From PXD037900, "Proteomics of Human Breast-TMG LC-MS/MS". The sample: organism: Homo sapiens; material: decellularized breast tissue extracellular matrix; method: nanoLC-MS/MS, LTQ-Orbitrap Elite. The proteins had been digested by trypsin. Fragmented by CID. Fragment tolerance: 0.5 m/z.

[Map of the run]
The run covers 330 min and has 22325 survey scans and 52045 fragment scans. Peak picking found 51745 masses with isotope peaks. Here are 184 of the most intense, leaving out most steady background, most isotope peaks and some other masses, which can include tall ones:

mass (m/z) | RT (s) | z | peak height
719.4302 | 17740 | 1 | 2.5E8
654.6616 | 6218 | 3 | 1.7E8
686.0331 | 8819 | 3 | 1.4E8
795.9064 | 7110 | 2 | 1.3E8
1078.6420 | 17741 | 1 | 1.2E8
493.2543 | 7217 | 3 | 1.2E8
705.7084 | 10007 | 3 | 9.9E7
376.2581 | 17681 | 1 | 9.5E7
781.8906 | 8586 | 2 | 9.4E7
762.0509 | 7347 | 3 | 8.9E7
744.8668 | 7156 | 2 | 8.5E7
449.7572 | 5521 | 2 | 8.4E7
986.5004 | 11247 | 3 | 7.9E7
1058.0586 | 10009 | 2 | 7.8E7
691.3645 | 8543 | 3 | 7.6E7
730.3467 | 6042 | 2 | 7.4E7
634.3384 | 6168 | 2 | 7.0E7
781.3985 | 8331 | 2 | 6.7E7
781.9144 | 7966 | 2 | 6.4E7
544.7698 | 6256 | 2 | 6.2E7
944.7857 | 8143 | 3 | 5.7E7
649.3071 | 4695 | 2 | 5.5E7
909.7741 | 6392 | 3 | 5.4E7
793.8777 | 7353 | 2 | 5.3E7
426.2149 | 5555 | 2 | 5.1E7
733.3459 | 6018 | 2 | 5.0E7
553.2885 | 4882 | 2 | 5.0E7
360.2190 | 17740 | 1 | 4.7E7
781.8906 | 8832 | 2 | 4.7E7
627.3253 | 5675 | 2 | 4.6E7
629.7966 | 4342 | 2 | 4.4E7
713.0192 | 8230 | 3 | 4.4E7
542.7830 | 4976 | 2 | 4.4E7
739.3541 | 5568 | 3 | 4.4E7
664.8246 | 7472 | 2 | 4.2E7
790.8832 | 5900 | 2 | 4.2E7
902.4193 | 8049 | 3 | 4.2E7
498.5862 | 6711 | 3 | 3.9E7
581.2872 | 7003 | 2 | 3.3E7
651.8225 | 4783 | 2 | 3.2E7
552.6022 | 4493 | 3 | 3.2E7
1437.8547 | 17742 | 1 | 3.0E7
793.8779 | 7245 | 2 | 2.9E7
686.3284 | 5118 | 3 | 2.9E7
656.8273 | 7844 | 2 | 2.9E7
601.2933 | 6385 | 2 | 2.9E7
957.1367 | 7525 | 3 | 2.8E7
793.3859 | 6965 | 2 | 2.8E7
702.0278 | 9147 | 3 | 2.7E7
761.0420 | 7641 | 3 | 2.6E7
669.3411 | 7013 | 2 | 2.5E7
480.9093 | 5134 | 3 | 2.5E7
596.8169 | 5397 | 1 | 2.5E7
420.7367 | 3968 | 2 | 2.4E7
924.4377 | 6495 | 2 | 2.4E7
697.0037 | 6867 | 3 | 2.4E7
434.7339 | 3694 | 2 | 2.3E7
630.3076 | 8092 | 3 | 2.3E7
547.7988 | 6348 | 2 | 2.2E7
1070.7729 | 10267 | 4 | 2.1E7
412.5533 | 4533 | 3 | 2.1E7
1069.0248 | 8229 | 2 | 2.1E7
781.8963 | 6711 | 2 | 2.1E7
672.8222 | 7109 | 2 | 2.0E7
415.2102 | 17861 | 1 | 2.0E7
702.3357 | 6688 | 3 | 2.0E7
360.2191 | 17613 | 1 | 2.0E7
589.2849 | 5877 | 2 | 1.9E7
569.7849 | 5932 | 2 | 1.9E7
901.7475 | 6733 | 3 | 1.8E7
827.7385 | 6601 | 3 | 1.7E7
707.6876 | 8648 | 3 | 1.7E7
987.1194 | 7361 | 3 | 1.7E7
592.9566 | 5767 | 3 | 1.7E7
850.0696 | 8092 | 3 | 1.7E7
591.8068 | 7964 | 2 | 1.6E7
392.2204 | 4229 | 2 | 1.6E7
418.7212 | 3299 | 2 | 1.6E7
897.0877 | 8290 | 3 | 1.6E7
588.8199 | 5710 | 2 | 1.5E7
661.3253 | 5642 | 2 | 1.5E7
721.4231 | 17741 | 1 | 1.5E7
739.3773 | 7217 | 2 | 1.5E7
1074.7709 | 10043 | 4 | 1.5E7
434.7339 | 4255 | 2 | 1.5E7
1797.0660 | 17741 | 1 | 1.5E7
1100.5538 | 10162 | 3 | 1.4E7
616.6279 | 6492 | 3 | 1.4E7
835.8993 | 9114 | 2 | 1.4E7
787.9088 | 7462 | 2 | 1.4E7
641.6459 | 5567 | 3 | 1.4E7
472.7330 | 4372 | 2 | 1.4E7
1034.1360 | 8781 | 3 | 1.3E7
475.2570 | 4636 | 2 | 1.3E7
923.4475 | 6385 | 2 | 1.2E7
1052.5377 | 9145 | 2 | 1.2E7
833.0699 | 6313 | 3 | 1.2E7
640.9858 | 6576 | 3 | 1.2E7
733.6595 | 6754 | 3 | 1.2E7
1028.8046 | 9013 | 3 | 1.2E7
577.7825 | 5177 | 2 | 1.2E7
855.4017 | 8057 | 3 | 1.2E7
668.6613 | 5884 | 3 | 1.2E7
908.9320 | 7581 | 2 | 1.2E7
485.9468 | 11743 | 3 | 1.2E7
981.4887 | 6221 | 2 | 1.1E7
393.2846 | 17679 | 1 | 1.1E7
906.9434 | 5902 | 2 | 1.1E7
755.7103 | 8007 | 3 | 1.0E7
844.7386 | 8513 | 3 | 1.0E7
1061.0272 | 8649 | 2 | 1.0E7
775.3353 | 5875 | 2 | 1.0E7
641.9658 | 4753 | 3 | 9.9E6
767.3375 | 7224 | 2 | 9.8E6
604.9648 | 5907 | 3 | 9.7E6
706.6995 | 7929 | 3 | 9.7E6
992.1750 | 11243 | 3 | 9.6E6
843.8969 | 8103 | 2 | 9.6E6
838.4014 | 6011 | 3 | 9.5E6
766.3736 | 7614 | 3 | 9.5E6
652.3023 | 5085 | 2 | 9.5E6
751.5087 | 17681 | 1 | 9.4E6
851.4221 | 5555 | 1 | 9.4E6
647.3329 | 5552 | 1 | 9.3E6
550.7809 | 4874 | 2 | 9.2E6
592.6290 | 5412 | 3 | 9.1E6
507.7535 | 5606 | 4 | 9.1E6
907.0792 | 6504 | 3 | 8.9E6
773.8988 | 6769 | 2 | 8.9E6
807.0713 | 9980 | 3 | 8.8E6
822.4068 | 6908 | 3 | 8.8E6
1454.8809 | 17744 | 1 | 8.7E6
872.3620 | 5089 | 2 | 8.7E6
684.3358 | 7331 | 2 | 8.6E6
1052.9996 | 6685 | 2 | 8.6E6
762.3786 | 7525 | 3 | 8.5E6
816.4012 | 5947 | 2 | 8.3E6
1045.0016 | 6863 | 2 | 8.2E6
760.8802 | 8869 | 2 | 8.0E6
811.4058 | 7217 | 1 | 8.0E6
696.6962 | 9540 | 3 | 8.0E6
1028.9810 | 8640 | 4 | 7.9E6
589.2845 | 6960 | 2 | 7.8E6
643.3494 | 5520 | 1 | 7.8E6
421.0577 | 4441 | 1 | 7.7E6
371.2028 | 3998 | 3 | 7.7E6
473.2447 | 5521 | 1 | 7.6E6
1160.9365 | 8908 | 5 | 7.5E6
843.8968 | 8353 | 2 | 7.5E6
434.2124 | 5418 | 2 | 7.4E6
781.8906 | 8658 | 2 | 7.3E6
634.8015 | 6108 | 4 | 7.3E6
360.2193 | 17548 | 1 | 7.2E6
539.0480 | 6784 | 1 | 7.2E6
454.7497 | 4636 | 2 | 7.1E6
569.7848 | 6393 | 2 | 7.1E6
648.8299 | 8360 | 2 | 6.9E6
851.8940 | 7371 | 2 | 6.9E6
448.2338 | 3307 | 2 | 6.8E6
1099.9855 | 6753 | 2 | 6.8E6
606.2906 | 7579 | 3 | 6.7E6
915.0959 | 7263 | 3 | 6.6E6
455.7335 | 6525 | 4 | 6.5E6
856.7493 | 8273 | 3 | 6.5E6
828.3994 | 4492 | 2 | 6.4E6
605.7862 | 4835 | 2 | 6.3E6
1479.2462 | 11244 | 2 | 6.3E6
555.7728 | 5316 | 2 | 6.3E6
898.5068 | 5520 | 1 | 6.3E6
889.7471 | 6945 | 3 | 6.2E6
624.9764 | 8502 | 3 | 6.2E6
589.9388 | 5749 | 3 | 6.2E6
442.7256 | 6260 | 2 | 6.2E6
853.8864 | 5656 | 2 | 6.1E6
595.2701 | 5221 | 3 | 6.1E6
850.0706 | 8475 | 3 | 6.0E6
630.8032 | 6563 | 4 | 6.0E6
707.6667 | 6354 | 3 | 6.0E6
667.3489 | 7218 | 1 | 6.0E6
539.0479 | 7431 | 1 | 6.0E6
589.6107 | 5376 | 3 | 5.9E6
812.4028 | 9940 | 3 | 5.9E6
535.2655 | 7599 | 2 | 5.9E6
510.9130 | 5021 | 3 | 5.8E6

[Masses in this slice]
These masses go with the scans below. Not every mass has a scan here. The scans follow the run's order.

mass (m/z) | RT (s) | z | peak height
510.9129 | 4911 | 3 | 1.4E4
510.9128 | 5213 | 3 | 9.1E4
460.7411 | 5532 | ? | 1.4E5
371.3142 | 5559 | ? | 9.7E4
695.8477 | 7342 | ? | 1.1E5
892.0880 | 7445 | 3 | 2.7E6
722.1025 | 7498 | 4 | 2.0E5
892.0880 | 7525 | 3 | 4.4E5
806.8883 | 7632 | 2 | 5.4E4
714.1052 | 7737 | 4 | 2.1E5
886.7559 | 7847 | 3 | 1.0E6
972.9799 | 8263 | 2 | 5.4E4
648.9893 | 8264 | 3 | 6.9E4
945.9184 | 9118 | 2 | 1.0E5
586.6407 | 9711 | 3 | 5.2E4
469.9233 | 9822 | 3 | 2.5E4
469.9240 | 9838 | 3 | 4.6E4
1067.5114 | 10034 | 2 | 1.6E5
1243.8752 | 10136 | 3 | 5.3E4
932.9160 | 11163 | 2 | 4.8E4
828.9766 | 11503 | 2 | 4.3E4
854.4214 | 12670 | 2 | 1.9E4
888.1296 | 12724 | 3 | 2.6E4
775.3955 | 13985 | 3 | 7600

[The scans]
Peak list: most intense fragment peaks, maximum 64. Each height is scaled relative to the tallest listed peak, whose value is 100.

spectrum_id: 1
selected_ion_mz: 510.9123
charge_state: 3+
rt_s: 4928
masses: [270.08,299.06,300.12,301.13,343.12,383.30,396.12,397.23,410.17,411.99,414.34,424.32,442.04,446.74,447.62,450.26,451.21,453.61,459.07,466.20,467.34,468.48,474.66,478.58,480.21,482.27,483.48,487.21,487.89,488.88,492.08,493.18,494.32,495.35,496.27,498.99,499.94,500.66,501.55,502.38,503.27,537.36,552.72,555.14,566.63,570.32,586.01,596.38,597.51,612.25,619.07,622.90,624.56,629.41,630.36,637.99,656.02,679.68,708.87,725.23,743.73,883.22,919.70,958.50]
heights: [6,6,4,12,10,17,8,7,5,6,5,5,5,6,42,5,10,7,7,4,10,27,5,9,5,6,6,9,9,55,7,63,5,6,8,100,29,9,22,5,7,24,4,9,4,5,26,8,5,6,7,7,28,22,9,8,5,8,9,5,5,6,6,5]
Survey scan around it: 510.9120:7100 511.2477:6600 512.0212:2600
Ranked matches: unassigned

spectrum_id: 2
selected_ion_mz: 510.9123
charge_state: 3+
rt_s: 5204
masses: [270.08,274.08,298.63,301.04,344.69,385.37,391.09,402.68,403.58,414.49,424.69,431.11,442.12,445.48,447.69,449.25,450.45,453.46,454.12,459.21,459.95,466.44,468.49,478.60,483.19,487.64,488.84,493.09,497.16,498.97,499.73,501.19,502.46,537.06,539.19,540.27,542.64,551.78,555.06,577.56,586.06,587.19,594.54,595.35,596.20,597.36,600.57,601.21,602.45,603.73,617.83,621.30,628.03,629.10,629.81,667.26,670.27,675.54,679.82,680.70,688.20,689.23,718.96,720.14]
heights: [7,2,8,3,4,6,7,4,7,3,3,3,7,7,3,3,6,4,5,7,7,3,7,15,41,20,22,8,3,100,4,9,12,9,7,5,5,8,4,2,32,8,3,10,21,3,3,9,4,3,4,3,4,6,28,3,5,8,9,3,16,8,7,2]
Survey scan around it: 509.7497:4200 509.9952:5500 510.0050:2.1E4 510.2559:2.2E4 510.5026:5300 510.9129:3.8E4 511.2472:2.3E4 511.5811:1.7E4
Ranked matches: unknown

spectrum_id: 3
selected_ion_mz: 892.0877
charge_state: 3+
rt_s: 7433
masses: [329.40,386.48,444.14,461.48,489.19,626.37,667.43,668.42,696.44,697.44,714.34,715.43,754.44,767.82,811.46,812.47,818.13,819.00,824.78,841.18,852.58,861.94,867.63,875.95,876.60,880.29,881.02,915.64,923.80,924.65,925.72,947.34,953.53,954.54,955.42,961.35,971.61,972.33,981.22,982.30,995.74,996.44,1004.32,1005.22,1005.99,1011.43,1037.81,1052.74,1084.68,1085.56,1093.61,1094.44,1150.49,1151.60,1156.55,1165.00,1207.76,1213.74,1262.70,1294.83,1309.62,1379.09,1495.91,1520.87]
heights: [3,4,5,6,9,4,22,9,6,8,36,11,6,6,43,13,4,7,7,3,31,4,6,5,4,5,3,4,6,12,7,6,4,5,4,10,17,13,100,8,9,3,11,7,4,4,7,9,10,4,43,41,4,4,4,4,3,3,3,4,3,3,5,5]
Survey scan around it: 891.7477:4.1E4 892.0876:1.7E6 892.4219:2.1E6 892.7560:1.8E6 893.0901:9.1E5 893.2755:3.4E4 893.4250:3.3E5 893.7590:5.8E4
Ranked matches:
- GFP(+15.99)GNPGAP(+15.99)GSP(+15.99)GPAGQQGAIGSP(+15.99)GPAGPR: 35%
Annotation: y22++ (981.22), y9 (811.46), y25++ (1093.61), b8 (714.34), y19++ (852.58), y7 (667.43), b11 (971.61), y9 M+1 (812.47), y22-H2O++ (972.33), y10 (924.65), b23++ (1004.32), b8 M+1 (715.43), b12 (1084.68), b22++ (961.35), y7 M+1 (668.42), y12 (1052.74), b5 (489.19), y11 (995.74), b8-NH3 (697.44), y10 M+1 (925.72), b8-H2O (696.44), y8 (754.44), y17++ (767.82), b11-NH3 (954.54), b7-NH3 (626.37), b11-H2O (953.53), b12 M+1 (1085.56), b15 (1309.62), y3 (329.40)

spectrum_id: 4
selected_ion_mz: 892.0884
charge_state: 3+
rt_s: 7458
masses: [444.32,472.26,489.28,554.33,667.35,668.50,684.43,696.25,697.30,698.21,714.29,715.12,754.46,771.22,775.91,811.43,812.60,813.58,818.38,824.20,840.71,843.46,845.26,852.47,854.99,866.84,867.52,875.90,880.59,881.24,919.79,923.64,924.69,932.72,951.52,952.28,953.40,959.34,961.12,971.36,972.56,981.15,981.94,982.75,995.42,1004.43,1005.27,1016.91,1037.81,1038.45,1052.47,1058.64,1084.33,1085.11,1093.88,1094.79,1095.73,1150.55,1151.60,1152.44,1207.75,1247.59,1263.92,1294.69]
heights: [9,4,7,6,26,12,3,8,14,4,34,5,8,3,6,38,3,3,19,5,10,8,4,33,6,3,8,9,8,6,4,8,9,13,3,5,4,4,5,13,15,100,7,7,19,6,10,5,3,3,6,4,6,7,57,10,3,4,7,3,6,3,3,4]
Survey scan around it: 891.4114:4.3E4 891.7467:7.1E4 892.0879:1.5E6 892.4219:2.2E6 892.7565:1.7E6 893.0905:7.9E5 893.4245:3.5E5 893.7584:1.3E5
Ranked matches:
- GFP(+15.99)GNPGAP(+15.99)GSP(+15.99)GPAGQQGAIGSP(+15.99)GPAGPR: 35%
Annotation: y22++ (981.15), y25++ (1093.88), y9 (811.43), b8 (714.29), y19++ (852.47), y7 (667.35), y11 (995.42), b8-NH3 (697.30), b21++ (932.72), b11 (971.36), y7 M+1 (668.50), b19++ (840.71), y21++ or y10 (924.69), b20++ (875.90), b8-H2O (696.25), y8 (754.46), b21-H2O++ (923.64), b5 (489.28), y6 (554.33), b23++ (1004.43), b8 M+1 (715.12), b22++ (961.12), b5-NH3 (472.26), y26++ (1150.55), b8-NH3 M+1 (698.21), y9 M+1 (812.60)

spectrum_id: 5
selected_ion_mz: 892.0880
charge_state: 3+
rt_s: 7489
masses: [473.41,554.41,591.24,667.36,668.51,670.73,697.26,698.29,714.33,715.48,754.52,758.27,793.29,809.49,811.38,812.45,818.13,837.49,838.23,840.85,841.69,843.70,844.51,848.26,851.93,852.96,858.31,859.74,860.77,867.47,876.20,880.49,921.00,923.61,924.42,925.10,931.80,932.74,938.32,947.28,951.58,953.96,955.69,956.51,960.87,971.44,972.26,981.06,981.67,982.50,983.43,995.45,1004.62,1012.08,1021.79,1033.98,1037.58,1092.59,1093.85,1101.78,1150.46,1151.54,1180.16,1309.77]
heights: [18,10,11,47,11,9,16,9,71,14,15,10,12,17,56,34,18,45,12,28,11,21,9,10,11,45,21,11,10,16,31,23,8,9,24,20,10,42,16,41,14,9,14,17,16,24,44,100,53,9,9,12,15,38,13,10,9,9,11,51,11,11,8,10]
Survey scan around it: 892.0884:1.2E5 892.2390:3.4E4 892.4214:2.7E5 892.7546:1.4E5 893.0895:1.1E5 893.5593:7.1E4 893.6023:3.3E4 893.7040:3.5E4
Ranked matches:
- GFPGNP(+15.99)GAP(+15.99)GSP(+15.99)GPAGQQGAIGSP(+15.99)GPAGPR: 25%
- GFP(+15.99)GNPGAP(+15.99)GSP(+15.99)GPAGQQGAIGSP(+15.99)GPAGPR: 10%
Annotation, taking the likeliest candidate: y22++ (981.06), b8 (714.33), y9 (811.38), y25++ (1101.78), y7 (667.36), b21++ (932.74), y9 M+1 (812.45), b20++ (876.20), b19++ (840.85), b11 (971.44), y10 or y21++ (924.42), b8-NH3 (697.26), b22++ (960.87), b23++ (1004.62), y8 (754.52), b8 M+1 (715.48), y11 or b23-H2O++ (995.45), y7 M+1 (668.51), y6 (554.41), b21-H2O++ (923.61), b8-NH3 M+1 (698.29)

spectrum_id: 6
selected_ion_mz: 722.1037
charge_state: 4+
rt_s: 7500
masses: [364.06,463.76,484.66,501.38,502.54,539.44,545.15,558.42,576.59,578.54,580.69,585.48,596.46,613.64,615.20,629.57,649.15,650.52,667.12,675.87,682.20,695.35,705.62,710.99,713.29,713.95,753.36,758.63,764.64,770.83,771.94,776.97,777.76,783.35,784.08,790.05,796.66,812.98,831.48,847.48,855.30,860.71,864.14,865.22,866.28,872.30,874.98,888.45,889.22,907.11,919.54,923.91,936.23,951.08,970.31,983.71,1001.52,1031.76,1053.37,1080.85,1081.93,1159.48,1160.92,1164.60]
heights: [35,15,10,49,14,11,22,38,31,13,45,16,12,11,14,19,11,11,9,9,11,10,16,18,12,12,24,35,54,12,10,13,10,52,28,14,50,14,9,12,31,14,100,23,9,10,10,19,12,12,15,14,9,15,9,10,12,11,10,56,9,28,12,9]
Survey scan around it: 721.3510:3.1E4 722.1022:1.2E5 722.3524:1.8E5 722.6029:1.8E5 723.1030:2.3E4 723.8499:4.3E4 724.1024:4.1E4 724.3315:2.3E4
Ranked matches:
- GLTGPIGPP(+15.99)GPAGAP(+15.99)GDKGESGP(+15.99)SGPAGPTGAR: 25%
- GLTGPIGPPGP(+15.99)AGAP(+15.99)GDKGESGP(+15.99)SGPAGPTGAR: 5%
Annotation, taking the likeliest candidate: y19++ (864.14), b25++ (1080.85), y9 or y27+++ (783.35), y5 (501.38), y6 (558.42), y8++ (364.06), y19+++ (576.59), y7 (629.57), y5 M+1 (502.54), b21++ (923.91), b7 (596.46), b12 or y24-H2O++ (1031.76), b6 (539.44), y11 (983.71), b27++ (1164.60)

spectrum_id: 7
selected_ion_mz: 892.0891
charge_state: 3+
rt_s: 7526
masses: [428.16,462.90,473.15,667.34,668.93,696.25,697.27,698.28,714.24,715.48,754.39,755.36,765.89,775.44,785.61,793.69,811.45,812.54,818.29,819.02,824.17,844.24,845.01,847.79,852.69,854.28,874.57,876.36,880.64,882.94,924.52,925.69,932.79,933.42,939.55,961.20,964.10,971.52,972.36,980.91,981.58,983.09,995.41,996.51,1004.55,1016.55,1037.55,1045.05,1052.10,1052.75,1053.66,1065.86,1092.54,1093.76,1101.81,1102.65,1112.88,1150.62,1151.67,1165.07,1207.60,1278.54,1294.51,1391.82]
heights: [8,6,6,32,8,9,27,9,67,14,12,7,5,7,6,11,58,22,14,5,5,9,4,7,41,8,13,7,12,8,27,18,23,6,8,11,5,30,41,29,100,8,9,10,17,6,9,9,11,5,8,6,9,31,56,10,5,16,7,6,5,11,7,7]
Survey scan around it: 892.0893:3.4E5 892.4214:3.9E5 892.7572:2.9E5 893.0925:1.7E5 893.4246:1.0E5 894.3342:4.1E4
Ranked matches:
- GFPGNP(+15.99)GAP(+15.99)GSP(+15.99)GPAGQQGAIGSP(+15.99)GPAGPR: 15%
- GFP(+15.99)GNPGAP(+15.99)GSP(+15.99)GPAGQQGAIGSP(+15.99)GPAGPR: 10%
- GFPGNP(+15.99)GAP(+15.99)GSPGP(+15.99)AGQQGAIGSP(+15.99)GPAGPR: 5%
Annotation, taking the likeliest candidate: b8 (714.24), y9 (811.45), y25++ (1101.81), y19++ (852.69), y7 (667.34), b11 (971.52), y22++ (980.91), b8-NH3 (697.27), y10 (924.52), b21++ (932.79), y9 M+1 (812.54), y10 M+1 (925.69), b23++ (1004.55), y8 (754.39), b22++ (961.20), b24-H2O++ (1052.10), y25-H2O++ (1092.54), y11 or b23-H2O++ (995.41), b8-H2O (696.25), b8-NH3 M+1 (698.28), y24++ (1045.05), y8 M+1 (755.36), b5 (473.15), y10++ (462.90), y23++ (1016.55)

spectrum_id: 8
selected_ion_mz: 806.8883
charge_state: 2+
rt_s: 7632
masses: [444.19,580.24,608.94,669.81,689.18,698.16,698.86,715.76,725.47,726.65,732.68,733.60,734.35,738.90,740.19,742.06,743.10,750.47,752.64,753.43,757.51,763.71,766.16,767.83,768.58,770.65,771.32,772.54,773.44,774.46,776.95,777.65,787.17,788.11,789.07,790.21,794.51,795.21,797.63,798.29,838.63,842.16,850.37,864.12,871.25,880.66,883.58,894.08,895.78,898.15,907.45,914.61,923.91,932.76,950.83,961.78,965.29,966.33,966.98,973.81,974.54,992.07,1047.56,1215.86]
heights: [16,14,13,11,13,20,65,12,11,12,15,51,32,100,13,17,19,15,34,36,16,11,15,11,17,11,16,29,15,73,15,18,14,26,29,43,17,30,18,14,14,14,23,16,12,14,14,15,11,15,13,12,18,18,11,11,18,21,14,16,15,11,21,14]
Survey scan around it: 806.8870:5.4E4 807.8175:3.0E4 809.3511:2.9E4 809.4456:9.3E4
Ranked matches: no peptide assigned

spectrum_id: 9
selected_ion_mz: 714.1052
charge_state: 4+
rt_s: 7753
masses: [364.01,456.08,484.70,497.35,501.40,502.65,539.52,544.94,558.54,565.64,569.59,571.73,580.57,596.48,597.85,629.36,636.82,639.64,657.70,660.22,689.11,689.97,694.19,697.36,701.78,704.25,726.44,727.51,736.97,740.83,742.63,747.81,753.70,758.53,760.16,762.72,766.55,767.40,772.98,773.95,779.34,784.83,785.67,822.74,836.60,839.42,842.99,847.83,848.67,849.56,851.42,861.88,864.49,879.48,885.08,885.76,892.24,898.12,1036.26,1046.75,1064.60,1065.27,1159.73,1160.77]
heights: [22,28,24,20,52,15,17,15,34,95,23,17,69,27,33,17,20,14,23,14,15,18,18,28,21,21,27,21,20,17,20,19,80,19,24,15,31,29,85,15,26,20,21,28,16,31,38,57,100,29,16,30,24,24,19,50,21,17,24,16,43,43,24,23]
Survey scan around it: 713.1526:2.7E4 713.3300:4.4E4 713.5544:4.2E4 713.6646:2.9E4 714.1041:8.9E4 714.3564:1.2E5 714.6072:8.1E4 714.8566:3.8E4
Ranked matches:
- GLTGPIGPP(+15.99)GPAGAPGDKGESGPSGPAGPTGAR: 35%
Annotation: y26+++ (753.70), y19++ (847.83), y5 (501.40), b25++ (1064.60), y6 (558.54), b7 (596.48), y8 (726.44), b18++ (779.34), b14 (1159.73), b24++ (1036.26), b16++ (657.70), y8++ (364.01), y7 (629.36), b6 (539.52)

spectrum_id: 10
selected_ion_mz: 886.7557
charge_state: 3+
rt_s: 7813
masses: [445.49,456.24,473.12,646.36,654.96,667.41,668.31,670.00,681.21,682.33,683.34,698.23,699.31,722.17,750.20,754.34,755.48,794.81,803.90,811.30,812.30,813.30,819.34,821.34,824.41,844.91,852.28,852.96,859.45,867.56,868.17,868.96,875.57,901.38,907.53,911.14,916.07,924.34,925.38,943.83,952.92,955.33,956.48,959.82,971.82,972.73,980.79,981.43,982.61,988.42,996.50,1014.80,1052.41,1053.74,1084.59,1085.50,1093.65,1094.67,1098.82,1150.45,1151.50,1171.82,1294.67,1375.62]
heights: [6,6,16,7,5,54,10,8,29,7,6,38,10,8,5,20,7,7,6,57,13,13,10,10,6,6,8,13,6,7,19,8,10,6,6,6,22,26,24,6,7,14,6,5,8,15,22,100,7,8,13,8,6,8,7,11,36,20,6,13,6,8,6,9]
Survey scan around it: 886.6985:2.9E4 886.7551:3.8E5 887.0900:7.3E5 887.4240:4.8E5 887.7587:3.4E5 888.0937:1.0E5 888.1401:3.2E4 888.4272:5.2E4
Ranked matches:
- GFPGNPGAP(+15.99)GSP(+15.99)GPAGQQGAIGSP(+15.99)GPAGPR: 30%
Annotation: y22++ (981.43), y9 or b9 (811.30), y7 (667.41), b8 (698.23), y25++ (1093.65), b8-NH3 (681.21), y8 (754.34), b10 or b20++ (868.17), b5 (473.12), b11 (955.33), y26++ (1150.45), b23++ (996.50), b8 M+1 (699.31), y7 M+1 (668.31), y19++ (852.28), y25-H2O++ (1084.59), b18-H2O++ (794.81), b22++ (952.92), y8 M+1 (755.48), b8-NH3 M+1 (682.33), b18++ (803.90), y12 (1052.41), b11 M+1 (956.48), b22-H2O++ (943.83), y14++ (654.96)

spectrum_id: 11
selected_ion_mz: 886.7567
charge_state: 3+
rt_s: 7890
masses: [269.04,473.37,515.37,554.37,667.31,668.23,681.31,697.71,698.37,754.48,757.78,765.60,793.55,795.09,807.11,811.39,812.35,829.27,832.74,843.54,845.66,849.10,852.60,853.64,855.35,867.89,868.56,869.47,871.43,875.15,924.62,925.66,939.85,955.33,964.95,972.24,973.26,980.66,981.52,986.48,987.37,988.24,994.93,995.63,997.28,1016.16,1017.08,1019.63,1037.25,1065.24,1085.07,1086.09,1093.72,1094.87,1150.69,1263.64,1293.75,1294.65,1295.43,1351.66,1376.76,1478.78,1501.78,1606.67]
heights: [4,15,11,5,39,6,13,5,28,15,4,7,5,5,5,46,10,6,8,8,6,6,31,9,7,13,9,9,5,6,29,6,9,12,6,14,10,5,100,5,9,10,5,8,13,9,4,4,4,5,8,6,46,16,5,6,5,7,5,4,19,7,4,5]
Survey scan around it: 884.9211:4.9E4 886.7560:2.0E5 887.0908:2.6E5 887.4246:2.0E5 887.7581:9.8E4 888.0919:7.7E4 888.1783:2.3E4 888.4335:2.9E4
Ranked matches:
- GFPGNPGAP(+15.99)GSP(+15.99)GPAGQQGAIGSP(+15.99)GPAGPR: 70%
Annotation: y25++ (1093.72), y9 or b9 (811.39), y7 (667.31), y19++ (852.60), b8 (698.37), y8 (754.48), b5 (473.37), y22-H2O++ (972.24), b8-NH3 (681.31), b20++ (867.89), b11 (955.33), b23-H2O++ (987.37), y19-H2O++ (843.54), y11 (995.63), b19++ (832.74), b17 (1478.78), y7 M+1 (668.23), y26++ (1150.69), y6 (554.37), b18-H2O++ (795.09), b15 (1293.75), b18 (1606.67)

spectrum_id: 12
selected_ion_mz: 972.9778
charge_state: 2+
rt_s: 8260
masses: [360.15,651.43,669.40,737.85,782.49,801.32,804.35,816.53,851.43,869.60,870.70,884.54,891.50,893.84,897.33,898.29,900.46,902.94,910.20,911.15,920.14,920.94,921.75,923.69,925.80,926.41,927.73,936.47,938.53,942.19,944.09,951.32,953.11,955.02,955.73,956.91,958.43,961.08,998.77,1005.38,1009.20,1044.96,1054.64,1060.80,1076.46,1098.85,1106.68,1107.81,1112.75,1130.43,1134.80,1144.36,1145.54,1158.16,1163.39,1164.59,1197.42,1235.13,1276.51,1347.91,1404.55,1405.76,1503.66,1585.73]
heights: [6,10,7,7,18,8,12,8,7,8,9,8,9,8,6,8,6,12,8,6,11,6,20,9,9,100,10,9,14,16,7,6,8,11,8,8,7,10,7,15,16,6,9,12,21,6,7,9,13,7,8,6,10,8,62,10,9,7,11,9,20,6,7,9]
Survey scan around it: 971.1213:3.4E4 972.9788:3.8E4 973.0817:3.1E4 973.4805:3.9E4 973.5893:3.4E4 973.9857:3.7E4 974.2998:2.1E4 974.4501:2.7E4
Ranked matches:
- EIAQVGAISANSDESIGQR: 99%
Annotation: y11 (1163.39), y10 (1076.46), y14 (1404.55), b8 (782.49), y9 (1005.38), y7 (804.35), y12 (1276.51), y11-H2O (1145.54), y11 M+1 (1164.59), y8 (891.50), b16 (1585.73), y16++ (816.53), b9-H2O (851.43), y15 (1503.66), b7 (669.40), y3 (360.15)

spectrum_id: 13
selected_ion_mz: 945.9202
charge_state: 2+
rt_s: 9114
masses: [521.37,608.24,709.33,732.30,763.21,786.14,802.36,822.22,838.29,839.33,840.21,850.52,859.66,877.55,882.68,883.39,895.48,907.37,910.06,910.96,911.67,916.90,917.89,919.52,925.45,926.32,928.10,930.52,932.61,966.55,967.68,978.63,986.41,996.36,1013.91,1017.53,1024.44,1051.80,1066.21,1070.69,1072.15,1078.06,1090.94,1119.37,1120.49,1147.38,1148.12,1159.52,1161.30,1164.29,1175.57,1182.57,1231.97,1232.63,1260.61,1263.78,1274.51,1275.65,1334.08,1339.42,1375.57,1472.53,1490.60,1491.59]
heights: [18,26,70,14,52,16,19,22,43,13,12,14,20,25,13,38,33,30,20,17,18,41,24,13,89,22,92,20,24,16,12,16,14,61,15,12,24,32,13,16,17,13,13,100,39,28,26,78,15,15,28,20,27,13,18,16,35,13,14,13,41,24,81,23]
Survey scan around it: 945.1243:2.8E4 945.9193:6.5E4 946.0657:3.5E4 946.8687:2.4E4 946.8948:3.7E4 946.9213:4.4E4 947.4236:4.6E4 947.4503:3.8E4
Ranked matches:
- SSLIDTDYASETSNMTR: 99%
Annotation: y8 (925.45), y13 (1490.60), y10 (1159.52), y6 (709.33), y9 (996.36), y7 (838.29), y12 (1375.57), y11 (1274.51), b8 (895.48), y8-H2O (907.37), y5 (608.24), y13 M+1 (1491.59), y8 M+1 (926.32), b11 (1182.57), y14++ (802.36), y4 (521.37), b9 (966.55), b7 (732.30), y7 M+1 (839.33), y11 M+1 (1275.65), b9 M+1 (967.68)

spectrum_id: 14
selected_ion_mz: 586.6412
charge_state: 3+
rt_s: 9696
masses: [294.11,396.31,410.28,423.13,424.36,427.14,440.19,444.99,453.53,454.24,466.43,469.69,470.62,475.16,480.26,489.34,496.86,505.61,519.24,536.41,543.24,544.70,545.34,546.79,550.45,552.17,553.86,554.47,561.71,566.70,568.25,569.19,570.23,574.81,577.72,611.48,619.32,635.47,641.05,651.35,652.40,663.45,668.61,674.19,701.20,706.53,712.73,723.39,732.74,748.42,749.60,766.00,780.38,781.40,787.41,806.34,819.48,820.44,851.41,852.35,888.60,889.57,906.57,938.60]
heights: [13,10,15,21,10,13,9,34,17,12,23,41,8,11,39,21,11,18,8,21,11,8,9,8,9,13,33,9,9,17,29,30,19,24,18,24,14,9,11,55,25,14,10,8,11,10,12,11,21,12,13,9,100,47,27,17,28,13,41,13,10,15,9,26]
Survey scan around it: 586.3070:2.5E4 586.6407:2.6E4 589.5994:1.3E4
Ranked matches:
- IAAHLLEASAEDIEFK picked at isotope +1: 99%
Annotation: y6 (780.38), y5 (651.35), y6 M+1 (781.40), y7 (851.41), y8++ (469.69), b10-H2O++ (480.26), b9-H2O++ (444.99), b11++ (553.86), b8 (819.48), y5 M+1 (652.40), b12++ (611.48), y3 (423.13), y4 (536.41), b10++ (489.34), b8++ (410.28), b6 (619.32), y7 M+1 (852.35), b8 M+1 (820.44), y2 (294.11), b7 (748.42), b9 (906.57), b11-H2O++ (544.70)

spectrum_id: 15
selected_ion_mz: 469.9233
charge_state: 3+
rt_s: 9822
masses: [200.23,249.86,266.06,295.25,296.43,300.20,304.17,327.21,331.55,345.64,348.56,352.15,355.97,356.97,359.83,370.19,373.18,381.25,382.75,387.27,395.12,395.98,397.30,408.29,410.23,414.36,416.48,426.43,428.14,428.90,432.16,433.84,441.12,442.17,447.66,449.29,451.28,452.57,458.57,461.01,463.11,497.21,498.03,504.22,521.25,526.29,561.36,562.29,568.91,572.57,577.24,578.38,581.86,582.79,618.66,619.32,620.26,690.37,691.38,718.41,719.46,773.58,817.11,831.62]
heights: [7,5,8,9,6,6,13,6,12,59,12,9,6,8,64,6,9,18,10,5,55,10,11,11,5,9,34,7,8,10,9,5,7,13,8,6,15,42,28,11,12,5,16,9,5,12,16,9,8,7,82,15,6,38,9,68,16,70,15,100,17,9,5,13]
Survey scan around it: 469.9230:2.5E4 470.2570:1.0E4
Ranked matches:
- RGAEYIVDFLPK: 99%
Annotation: y6 (718.41), b5 (577.24), b6 (690.37), y5 (619.32), y6++ (359.83), b6++ (345.64), b7++ (395.12), b8++ (452.57), b10++ (582.79), y7++ (416.48), y6 M+1 (719.46), y8++ (498.03), y5 M+1 (620.26), b6 M+1 (691.38), b5 M+1 (578.38), y7 (831.62), b9++ (526.29), y4 (504.22)

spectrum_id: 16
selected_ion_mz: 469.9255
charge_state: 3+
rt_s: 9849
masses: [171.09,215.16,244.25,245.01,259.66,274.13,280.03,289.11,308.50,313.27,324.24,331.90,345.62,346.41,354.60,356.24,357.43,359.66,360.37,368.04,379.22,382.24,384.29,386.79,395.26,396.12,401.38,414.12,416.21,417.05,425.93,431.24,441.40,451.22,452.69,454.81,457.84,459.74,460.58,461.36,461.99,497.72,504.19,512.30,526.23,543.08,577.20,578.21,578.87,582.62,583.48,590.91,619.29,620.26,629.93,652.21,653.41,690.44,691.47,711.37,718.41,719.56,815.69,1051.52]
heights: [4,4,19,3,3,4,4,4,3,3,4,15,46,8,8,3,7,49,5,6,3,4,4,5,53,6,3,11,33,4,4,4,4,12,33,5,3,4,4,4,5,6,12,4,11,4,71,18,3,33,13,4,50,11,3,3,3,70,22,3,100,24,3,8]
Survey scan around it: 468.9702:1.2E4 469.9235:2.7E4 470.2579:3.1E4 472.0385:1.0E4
The same precursor as scan 15 and at about the same time. The peaks in common include scan 15's b9++, b10++, y4, y5, y6, y6++, y7++ and y8++.
Ranked matches:
- RGAEYIVDFLPK: 99%
Annotation: y6 (718.41), b5 (577.20), b6 (690.44), b7++ (395.26), y5 (619.29), y6++ (359.66), b6++ (345.62), b8++ (452.69), y7++ (416.21), b10++ (582.62), y6 M+1 (719.56), b6 M+1 (691.47), y2 (244.25), b5 M+1 (578.21), y4 (504.19), y5 M+1 (620.26), b9++ (526.23), b4 (414.12), b9 (1051.52), y3 (357.43), y8++ (497.72)

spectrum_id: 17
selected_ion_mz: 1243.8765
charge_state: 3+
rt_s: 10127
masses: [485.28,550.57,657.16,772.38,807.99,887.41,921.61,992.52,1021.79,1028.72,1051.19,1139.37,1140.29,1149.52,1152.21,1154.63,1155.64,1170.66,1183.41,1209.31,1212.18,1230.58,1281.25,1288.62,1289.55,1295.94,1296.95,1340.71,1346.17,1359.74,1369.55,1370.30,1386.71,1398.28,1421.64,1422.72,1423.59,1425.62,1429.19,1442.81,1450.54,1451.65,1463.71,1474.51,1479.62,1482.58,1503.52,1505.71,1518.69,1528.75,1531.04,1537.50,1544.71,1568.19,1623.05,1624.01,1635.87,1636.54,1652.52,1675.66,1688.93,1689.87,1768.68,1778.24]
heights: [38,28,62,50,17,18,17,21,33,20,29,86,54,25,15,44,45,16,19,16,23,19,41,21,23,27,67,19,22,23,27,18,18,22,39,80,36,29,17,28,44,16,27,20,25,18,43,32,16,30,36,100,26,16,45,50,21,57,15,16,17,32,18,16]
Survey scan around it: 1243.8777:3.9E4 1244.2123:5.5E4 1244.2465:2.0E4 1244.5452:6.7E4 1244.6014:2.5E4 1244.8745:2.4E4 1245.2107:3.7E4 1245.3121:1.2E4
Ranked matches: no reliable match

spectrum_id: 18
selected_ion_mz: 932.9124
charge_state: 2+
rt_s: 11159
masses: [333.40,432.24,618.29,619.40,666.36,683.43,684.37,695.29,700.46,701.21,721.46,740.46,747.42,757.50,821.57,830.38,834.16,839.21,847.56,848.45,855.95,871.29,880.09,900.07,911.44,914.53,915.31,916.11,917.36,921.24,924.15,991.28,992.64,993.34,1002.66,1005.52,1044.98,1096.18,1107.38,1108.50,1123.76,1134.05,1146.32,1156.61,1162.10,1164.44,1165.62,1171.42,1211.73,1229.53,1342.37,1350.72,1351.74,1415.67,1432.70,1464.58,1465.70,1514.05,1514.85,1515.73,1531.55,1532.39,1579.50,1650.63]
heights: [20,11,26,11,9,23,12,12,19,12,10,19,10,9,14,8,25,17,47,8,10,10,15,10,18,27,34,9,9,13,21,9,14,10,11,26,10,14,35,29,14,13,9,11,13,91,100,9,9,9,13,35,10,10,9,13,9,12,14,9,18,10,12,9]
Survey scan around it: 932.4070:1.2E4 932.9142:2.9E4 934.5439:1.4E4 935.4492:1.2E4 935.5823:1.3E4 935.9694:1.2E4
Ranked matches:
- AVNDNWGN(+0.98)GTSEWVWK picked at isotope +1: 80%
Annotation: y10 (1164.44), y14++ (847.56), y9 (1107.38), y11 (1350.72), y9 M+1 (1108.50), y4 (618.29), y6 (834.16), b6 (700.46), b9-H2O (911.44), b14 (1531.55), y8 (992.64), y12 (1464.58), y13 (1579.50), y3 (432.24), y4 M+1 (619.40), b14 M+1 (1532.39), y11 M+1 (1351.74), y5 (747.42), y12 M+1 (1465.70), y7-H2O (917.36), b7 (757.50), b13 (1432.70), b12-NH3 (1229.53)

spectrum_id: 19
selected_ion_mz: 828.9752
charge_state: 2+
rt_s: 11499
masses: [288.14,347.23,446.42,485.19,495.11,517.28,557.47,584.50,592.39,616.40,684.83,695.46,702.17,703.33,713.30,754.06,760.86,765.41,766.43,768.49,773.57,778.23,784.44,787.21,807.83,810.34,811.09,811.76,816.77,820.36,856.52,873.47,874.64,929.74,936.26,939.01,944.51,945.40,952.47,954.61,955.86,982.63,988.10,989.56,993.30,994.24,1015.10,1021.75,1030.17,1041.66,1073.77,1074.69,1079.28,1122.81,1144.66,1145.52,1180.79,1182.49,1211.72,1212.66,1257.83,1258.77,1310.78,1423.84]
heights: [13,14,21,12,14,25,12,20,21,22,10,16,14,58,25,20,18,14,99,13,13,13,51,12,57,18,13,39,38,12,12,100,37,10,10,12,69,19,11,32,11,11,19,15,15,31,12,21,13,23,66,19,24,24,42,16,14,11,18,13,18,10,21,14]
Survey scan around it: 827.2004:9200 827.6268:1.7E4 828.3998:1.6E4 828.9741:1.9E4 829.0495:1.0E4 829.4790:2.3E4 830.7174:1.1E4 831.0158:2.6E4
Ranked matches:
- ASLQLAEAGLSVAVLSK: 99%
Annotation: y9 (873.47), b8-H2O (766.43), y10 (944.51), y11 (1073.77), y7 (703.33), b8 (784.44), y12 (1144.66), y8 (816.77), y9 M+1 (874.64), b10 (954.61), y5 (517.28), b7 (713.30), b11 (1041.66), y6 (616.40), y4 (446.42), b14 (1310.78), b6 (584.50), y10 M+1 (945.40), y11 M+1 (1074.69), y13 (1257.83), b13 (1211.72), b7-H2O (695.46), y12 M+1 (1145.52), y3 (347.23), b15 (1423.84), b13 M+1 (1212.66), y9-NH3 (856.52), a5 (485.19), y13 M+1 (1258.77)

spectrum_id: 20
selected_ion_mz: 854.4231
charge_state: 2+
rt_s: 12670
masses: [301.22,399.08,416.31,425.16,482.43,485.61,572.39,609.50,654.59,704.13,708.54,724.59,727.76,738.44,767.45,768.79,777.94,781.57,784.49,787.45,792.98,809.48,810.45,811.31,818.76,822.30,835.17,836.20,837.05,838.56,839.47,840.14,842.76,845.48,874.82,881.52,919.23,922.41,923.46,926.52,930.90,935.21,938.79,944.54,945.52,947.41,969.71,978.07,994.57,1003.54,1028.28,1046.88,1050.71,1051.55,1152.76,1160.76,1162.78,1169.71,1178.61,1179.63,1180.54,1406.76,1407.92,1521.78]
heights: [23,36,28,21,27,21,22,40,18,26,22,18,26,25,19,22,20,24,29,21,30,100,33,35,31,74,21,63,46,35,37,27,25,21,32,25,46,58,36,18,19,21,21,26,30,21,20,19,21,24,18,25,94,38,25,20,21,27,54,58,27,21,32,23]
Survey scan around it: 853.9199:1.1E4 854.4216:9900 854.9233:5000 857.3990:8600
Ranked matches:
- WNDIQQIAEALYDK picked at isotope +1: 99%
Annotation: y7 (809.48), y9 (1050.71), y10 (1178.61), y5 (609.50), y9 M+1 (1051.55), y7 M+1 (810.45), b3 (416.31), b10 (1169.71), y12++ (704.13), b7-NH3 (881.52), b10-NH3 (1152.76), y6 (738.44), b2 (301.22), y12 (1406.76), b8 (969.71), y10-H2O (1160.76), b6-H2O (767.45)

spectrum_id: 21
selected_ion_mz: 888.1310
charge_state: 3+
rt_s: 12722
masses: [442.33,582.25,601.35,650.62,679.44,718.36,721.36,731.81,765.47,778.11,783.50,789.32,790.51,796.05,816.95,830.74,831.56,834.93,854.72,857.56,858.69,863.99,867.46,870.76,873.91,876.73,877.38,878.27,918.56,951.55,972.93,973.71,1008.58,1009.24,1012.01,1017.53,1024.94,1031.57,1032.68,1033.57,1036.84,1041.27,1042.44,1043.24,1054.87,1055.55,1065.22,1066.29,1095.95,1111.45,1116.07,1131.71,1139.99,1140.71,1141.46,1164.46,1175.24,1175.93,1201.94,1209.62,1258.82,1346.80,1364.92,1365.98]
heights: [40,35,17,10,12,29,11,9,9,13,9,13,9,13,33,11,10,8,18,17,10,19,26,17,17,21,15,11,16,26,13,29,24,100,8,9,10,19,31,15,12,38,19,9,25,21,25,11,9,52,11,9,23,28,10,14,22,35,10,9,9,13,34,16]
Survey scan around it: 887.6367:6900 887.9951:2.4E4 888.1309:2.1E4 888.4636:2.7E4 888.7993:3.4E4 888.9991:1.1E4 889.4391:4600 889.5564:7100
Ranked matches:
- VIAQGLPQEVQSNPAVIEAYLGASAH: 90%
Annotation: b21++ (1111.45), y5 (442.33), y20++ (1041.27), b6 (582.25), b13 (1364.92), y7 (718.36), b20++ (1054.87), b22++ (1139.99), b23++ (1175.24), y10 (1031.57), y17++ or b17-H2O++ (863.99), b13 M+1 (1365.98), y9 or b9-H2O (918.56), y8 (789.32), b7 (679.44), b14++ (731.81), b10-H2O (1017.53)

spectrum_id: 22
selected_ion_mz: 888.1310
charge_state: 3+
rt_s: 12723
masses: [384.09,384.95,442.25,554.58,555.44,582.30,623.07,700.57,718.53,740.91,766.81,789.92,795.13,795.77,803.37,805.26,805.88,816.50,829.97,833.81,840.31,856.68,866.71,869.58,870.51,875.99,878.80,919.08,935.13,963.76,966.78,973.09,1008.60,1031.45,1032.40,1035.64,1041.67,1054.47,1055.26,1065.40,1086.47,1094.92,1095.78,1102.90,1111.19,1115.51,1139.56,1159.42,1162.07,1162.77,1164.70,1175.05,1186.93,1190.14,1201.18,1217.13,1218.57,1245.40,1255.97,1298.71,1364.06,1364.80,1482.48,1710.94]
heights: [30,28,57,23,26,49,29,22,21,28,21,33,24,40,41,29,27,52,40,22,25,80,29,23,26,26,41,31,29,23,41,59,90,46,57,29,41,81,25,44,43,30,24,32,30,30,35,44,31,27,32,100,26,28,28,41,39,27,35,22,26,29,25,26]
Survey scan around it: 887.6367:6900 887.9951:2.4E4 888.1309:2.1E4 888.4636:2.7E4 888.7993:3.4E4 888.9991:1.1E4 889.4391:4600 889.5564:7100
Same precursor as scan 21 and at about the same time. Shared peaks include scan 21's b13, b20++, b21++, b22++, b23++, y5, y7 and y10.
Ranked matches:
- VIAQGLPQEVQSNPAVIEAYLGASAH: 90%
Annotation: b23++ (1175.05), b20++ (1054.47), b19++ (973.09), y5 (442.25), b16++ (816.50), b6 (582.30), y10 (1031.45), b24++ (1218.57), b22++ (1139.56), b21++ (1111.19), b13 (1364.80), b10 (1035.64), y23++ (1190.14), y16-NH3++ or y16-H2O++ (805.88), b25-H2O++ (1245.40), y6 (555.44), y13 (1298.71), y7 (718.53), b15++ (766.81)

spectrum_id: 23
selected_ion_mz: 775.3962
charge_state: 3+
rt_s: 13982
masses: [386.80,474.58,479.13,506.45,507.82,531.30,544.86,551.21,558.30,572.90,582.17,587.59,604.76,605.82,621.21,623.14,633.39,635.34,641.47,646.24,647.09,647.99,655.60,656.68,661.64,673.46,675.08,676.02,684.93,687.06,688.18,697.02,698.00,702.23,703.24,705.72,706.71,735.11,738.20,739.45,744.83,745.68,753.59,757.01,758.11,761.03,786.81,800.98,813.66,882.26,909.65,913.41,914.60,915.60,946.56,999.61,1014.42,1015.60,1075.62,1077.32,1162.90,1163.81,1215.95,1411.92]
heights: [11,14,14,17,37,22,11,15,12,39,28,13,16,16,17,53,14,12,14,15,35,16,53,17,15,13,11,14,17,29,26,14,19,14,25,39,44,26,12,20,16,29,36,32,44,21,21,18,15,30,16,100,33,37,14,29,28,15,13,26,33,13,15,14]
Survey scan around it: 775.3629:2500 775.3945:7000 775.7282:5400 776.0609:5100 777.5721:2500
Ranked matches:
- TPPHIAPVWYFTPFYSMLR picked at isotope +1: 35%
Annotation: y7 (913.41), b11++ (655.60), b12++ (705.72), y8++ (507.82), y7 M+1 (914.60), b9 (999.61), b10++ (582.17), y8 (1014.42), y4 (506.45), b15++ (909.65), y8 M+1 (1015.60), b8 (813.66), b12-H2O++ (697.02)

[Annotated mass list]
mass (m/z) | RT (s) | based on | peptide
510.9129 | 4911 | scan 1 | unknown
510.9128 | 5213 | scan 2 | unknown
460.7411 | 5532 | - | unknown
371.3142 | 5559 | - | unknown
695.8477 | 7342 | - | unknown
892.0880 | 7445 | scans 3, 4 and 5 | GFP(+15.99)GNPGAP(+15.99)GSP(+15.99)GPAGQQGAIGSP(+15.99)GPAGPR (only a guess)
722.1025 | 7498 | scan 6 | GLTGPIGPP(+15.99)GPAGAP(+15.99)GDKGESGP(+15.99)SGPAGPTGAR (only a guess)
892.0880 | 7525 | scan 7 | GFPGNP(+15.99)GAP(+15.99)GSP(+15.99)GPAGQQGAIGSP(+15.99)GPAGPR (only a guess)
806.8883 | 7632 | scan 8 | unknown
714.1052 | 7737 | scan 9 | GLTGPIGPP(+15.99)GPAGAPGDKGESGPSGPAGPTGAR (only a guess)
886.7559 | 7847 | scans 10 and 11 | GFPGNPGAP(+15.99)GSP(+15.99)GPAGQQGAIGSP(+15.99)GPAGPR (uncertain)
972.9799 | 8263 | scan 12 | EIAQVGAISANSDESIGQR
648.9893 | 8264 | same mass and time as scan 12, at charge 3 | EIAQVGAISANSDESIGQR
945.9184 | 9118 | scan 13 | SSLIDTDYASETSNMTR
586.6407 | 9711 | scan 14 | IAAHLLEASAEDIEFK picked at isotope +1
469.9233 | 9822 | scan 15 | RGAEYIVDFLPK
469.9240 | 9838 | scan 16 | RGAEYIVDFLPK
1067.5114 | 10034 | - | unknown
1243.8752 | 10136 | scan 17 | unknown
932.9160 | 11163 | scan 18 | AVNDNWGN(+0.98)GTSEWVWK picked at isotope +1 (uncertain)
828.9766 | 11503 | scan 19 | ASLQLAEAGLSVAVLSK
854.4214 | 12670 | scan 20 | WNDIQQIAEALYDK picked at isotope +1
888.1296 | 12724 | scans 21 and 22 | VIAQGLPQEVQSNPAVIEAYLGASAH
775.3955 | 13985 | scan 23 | TPPHIAPVWYFTPFYSMLR picked at isotope +1 (only a guess)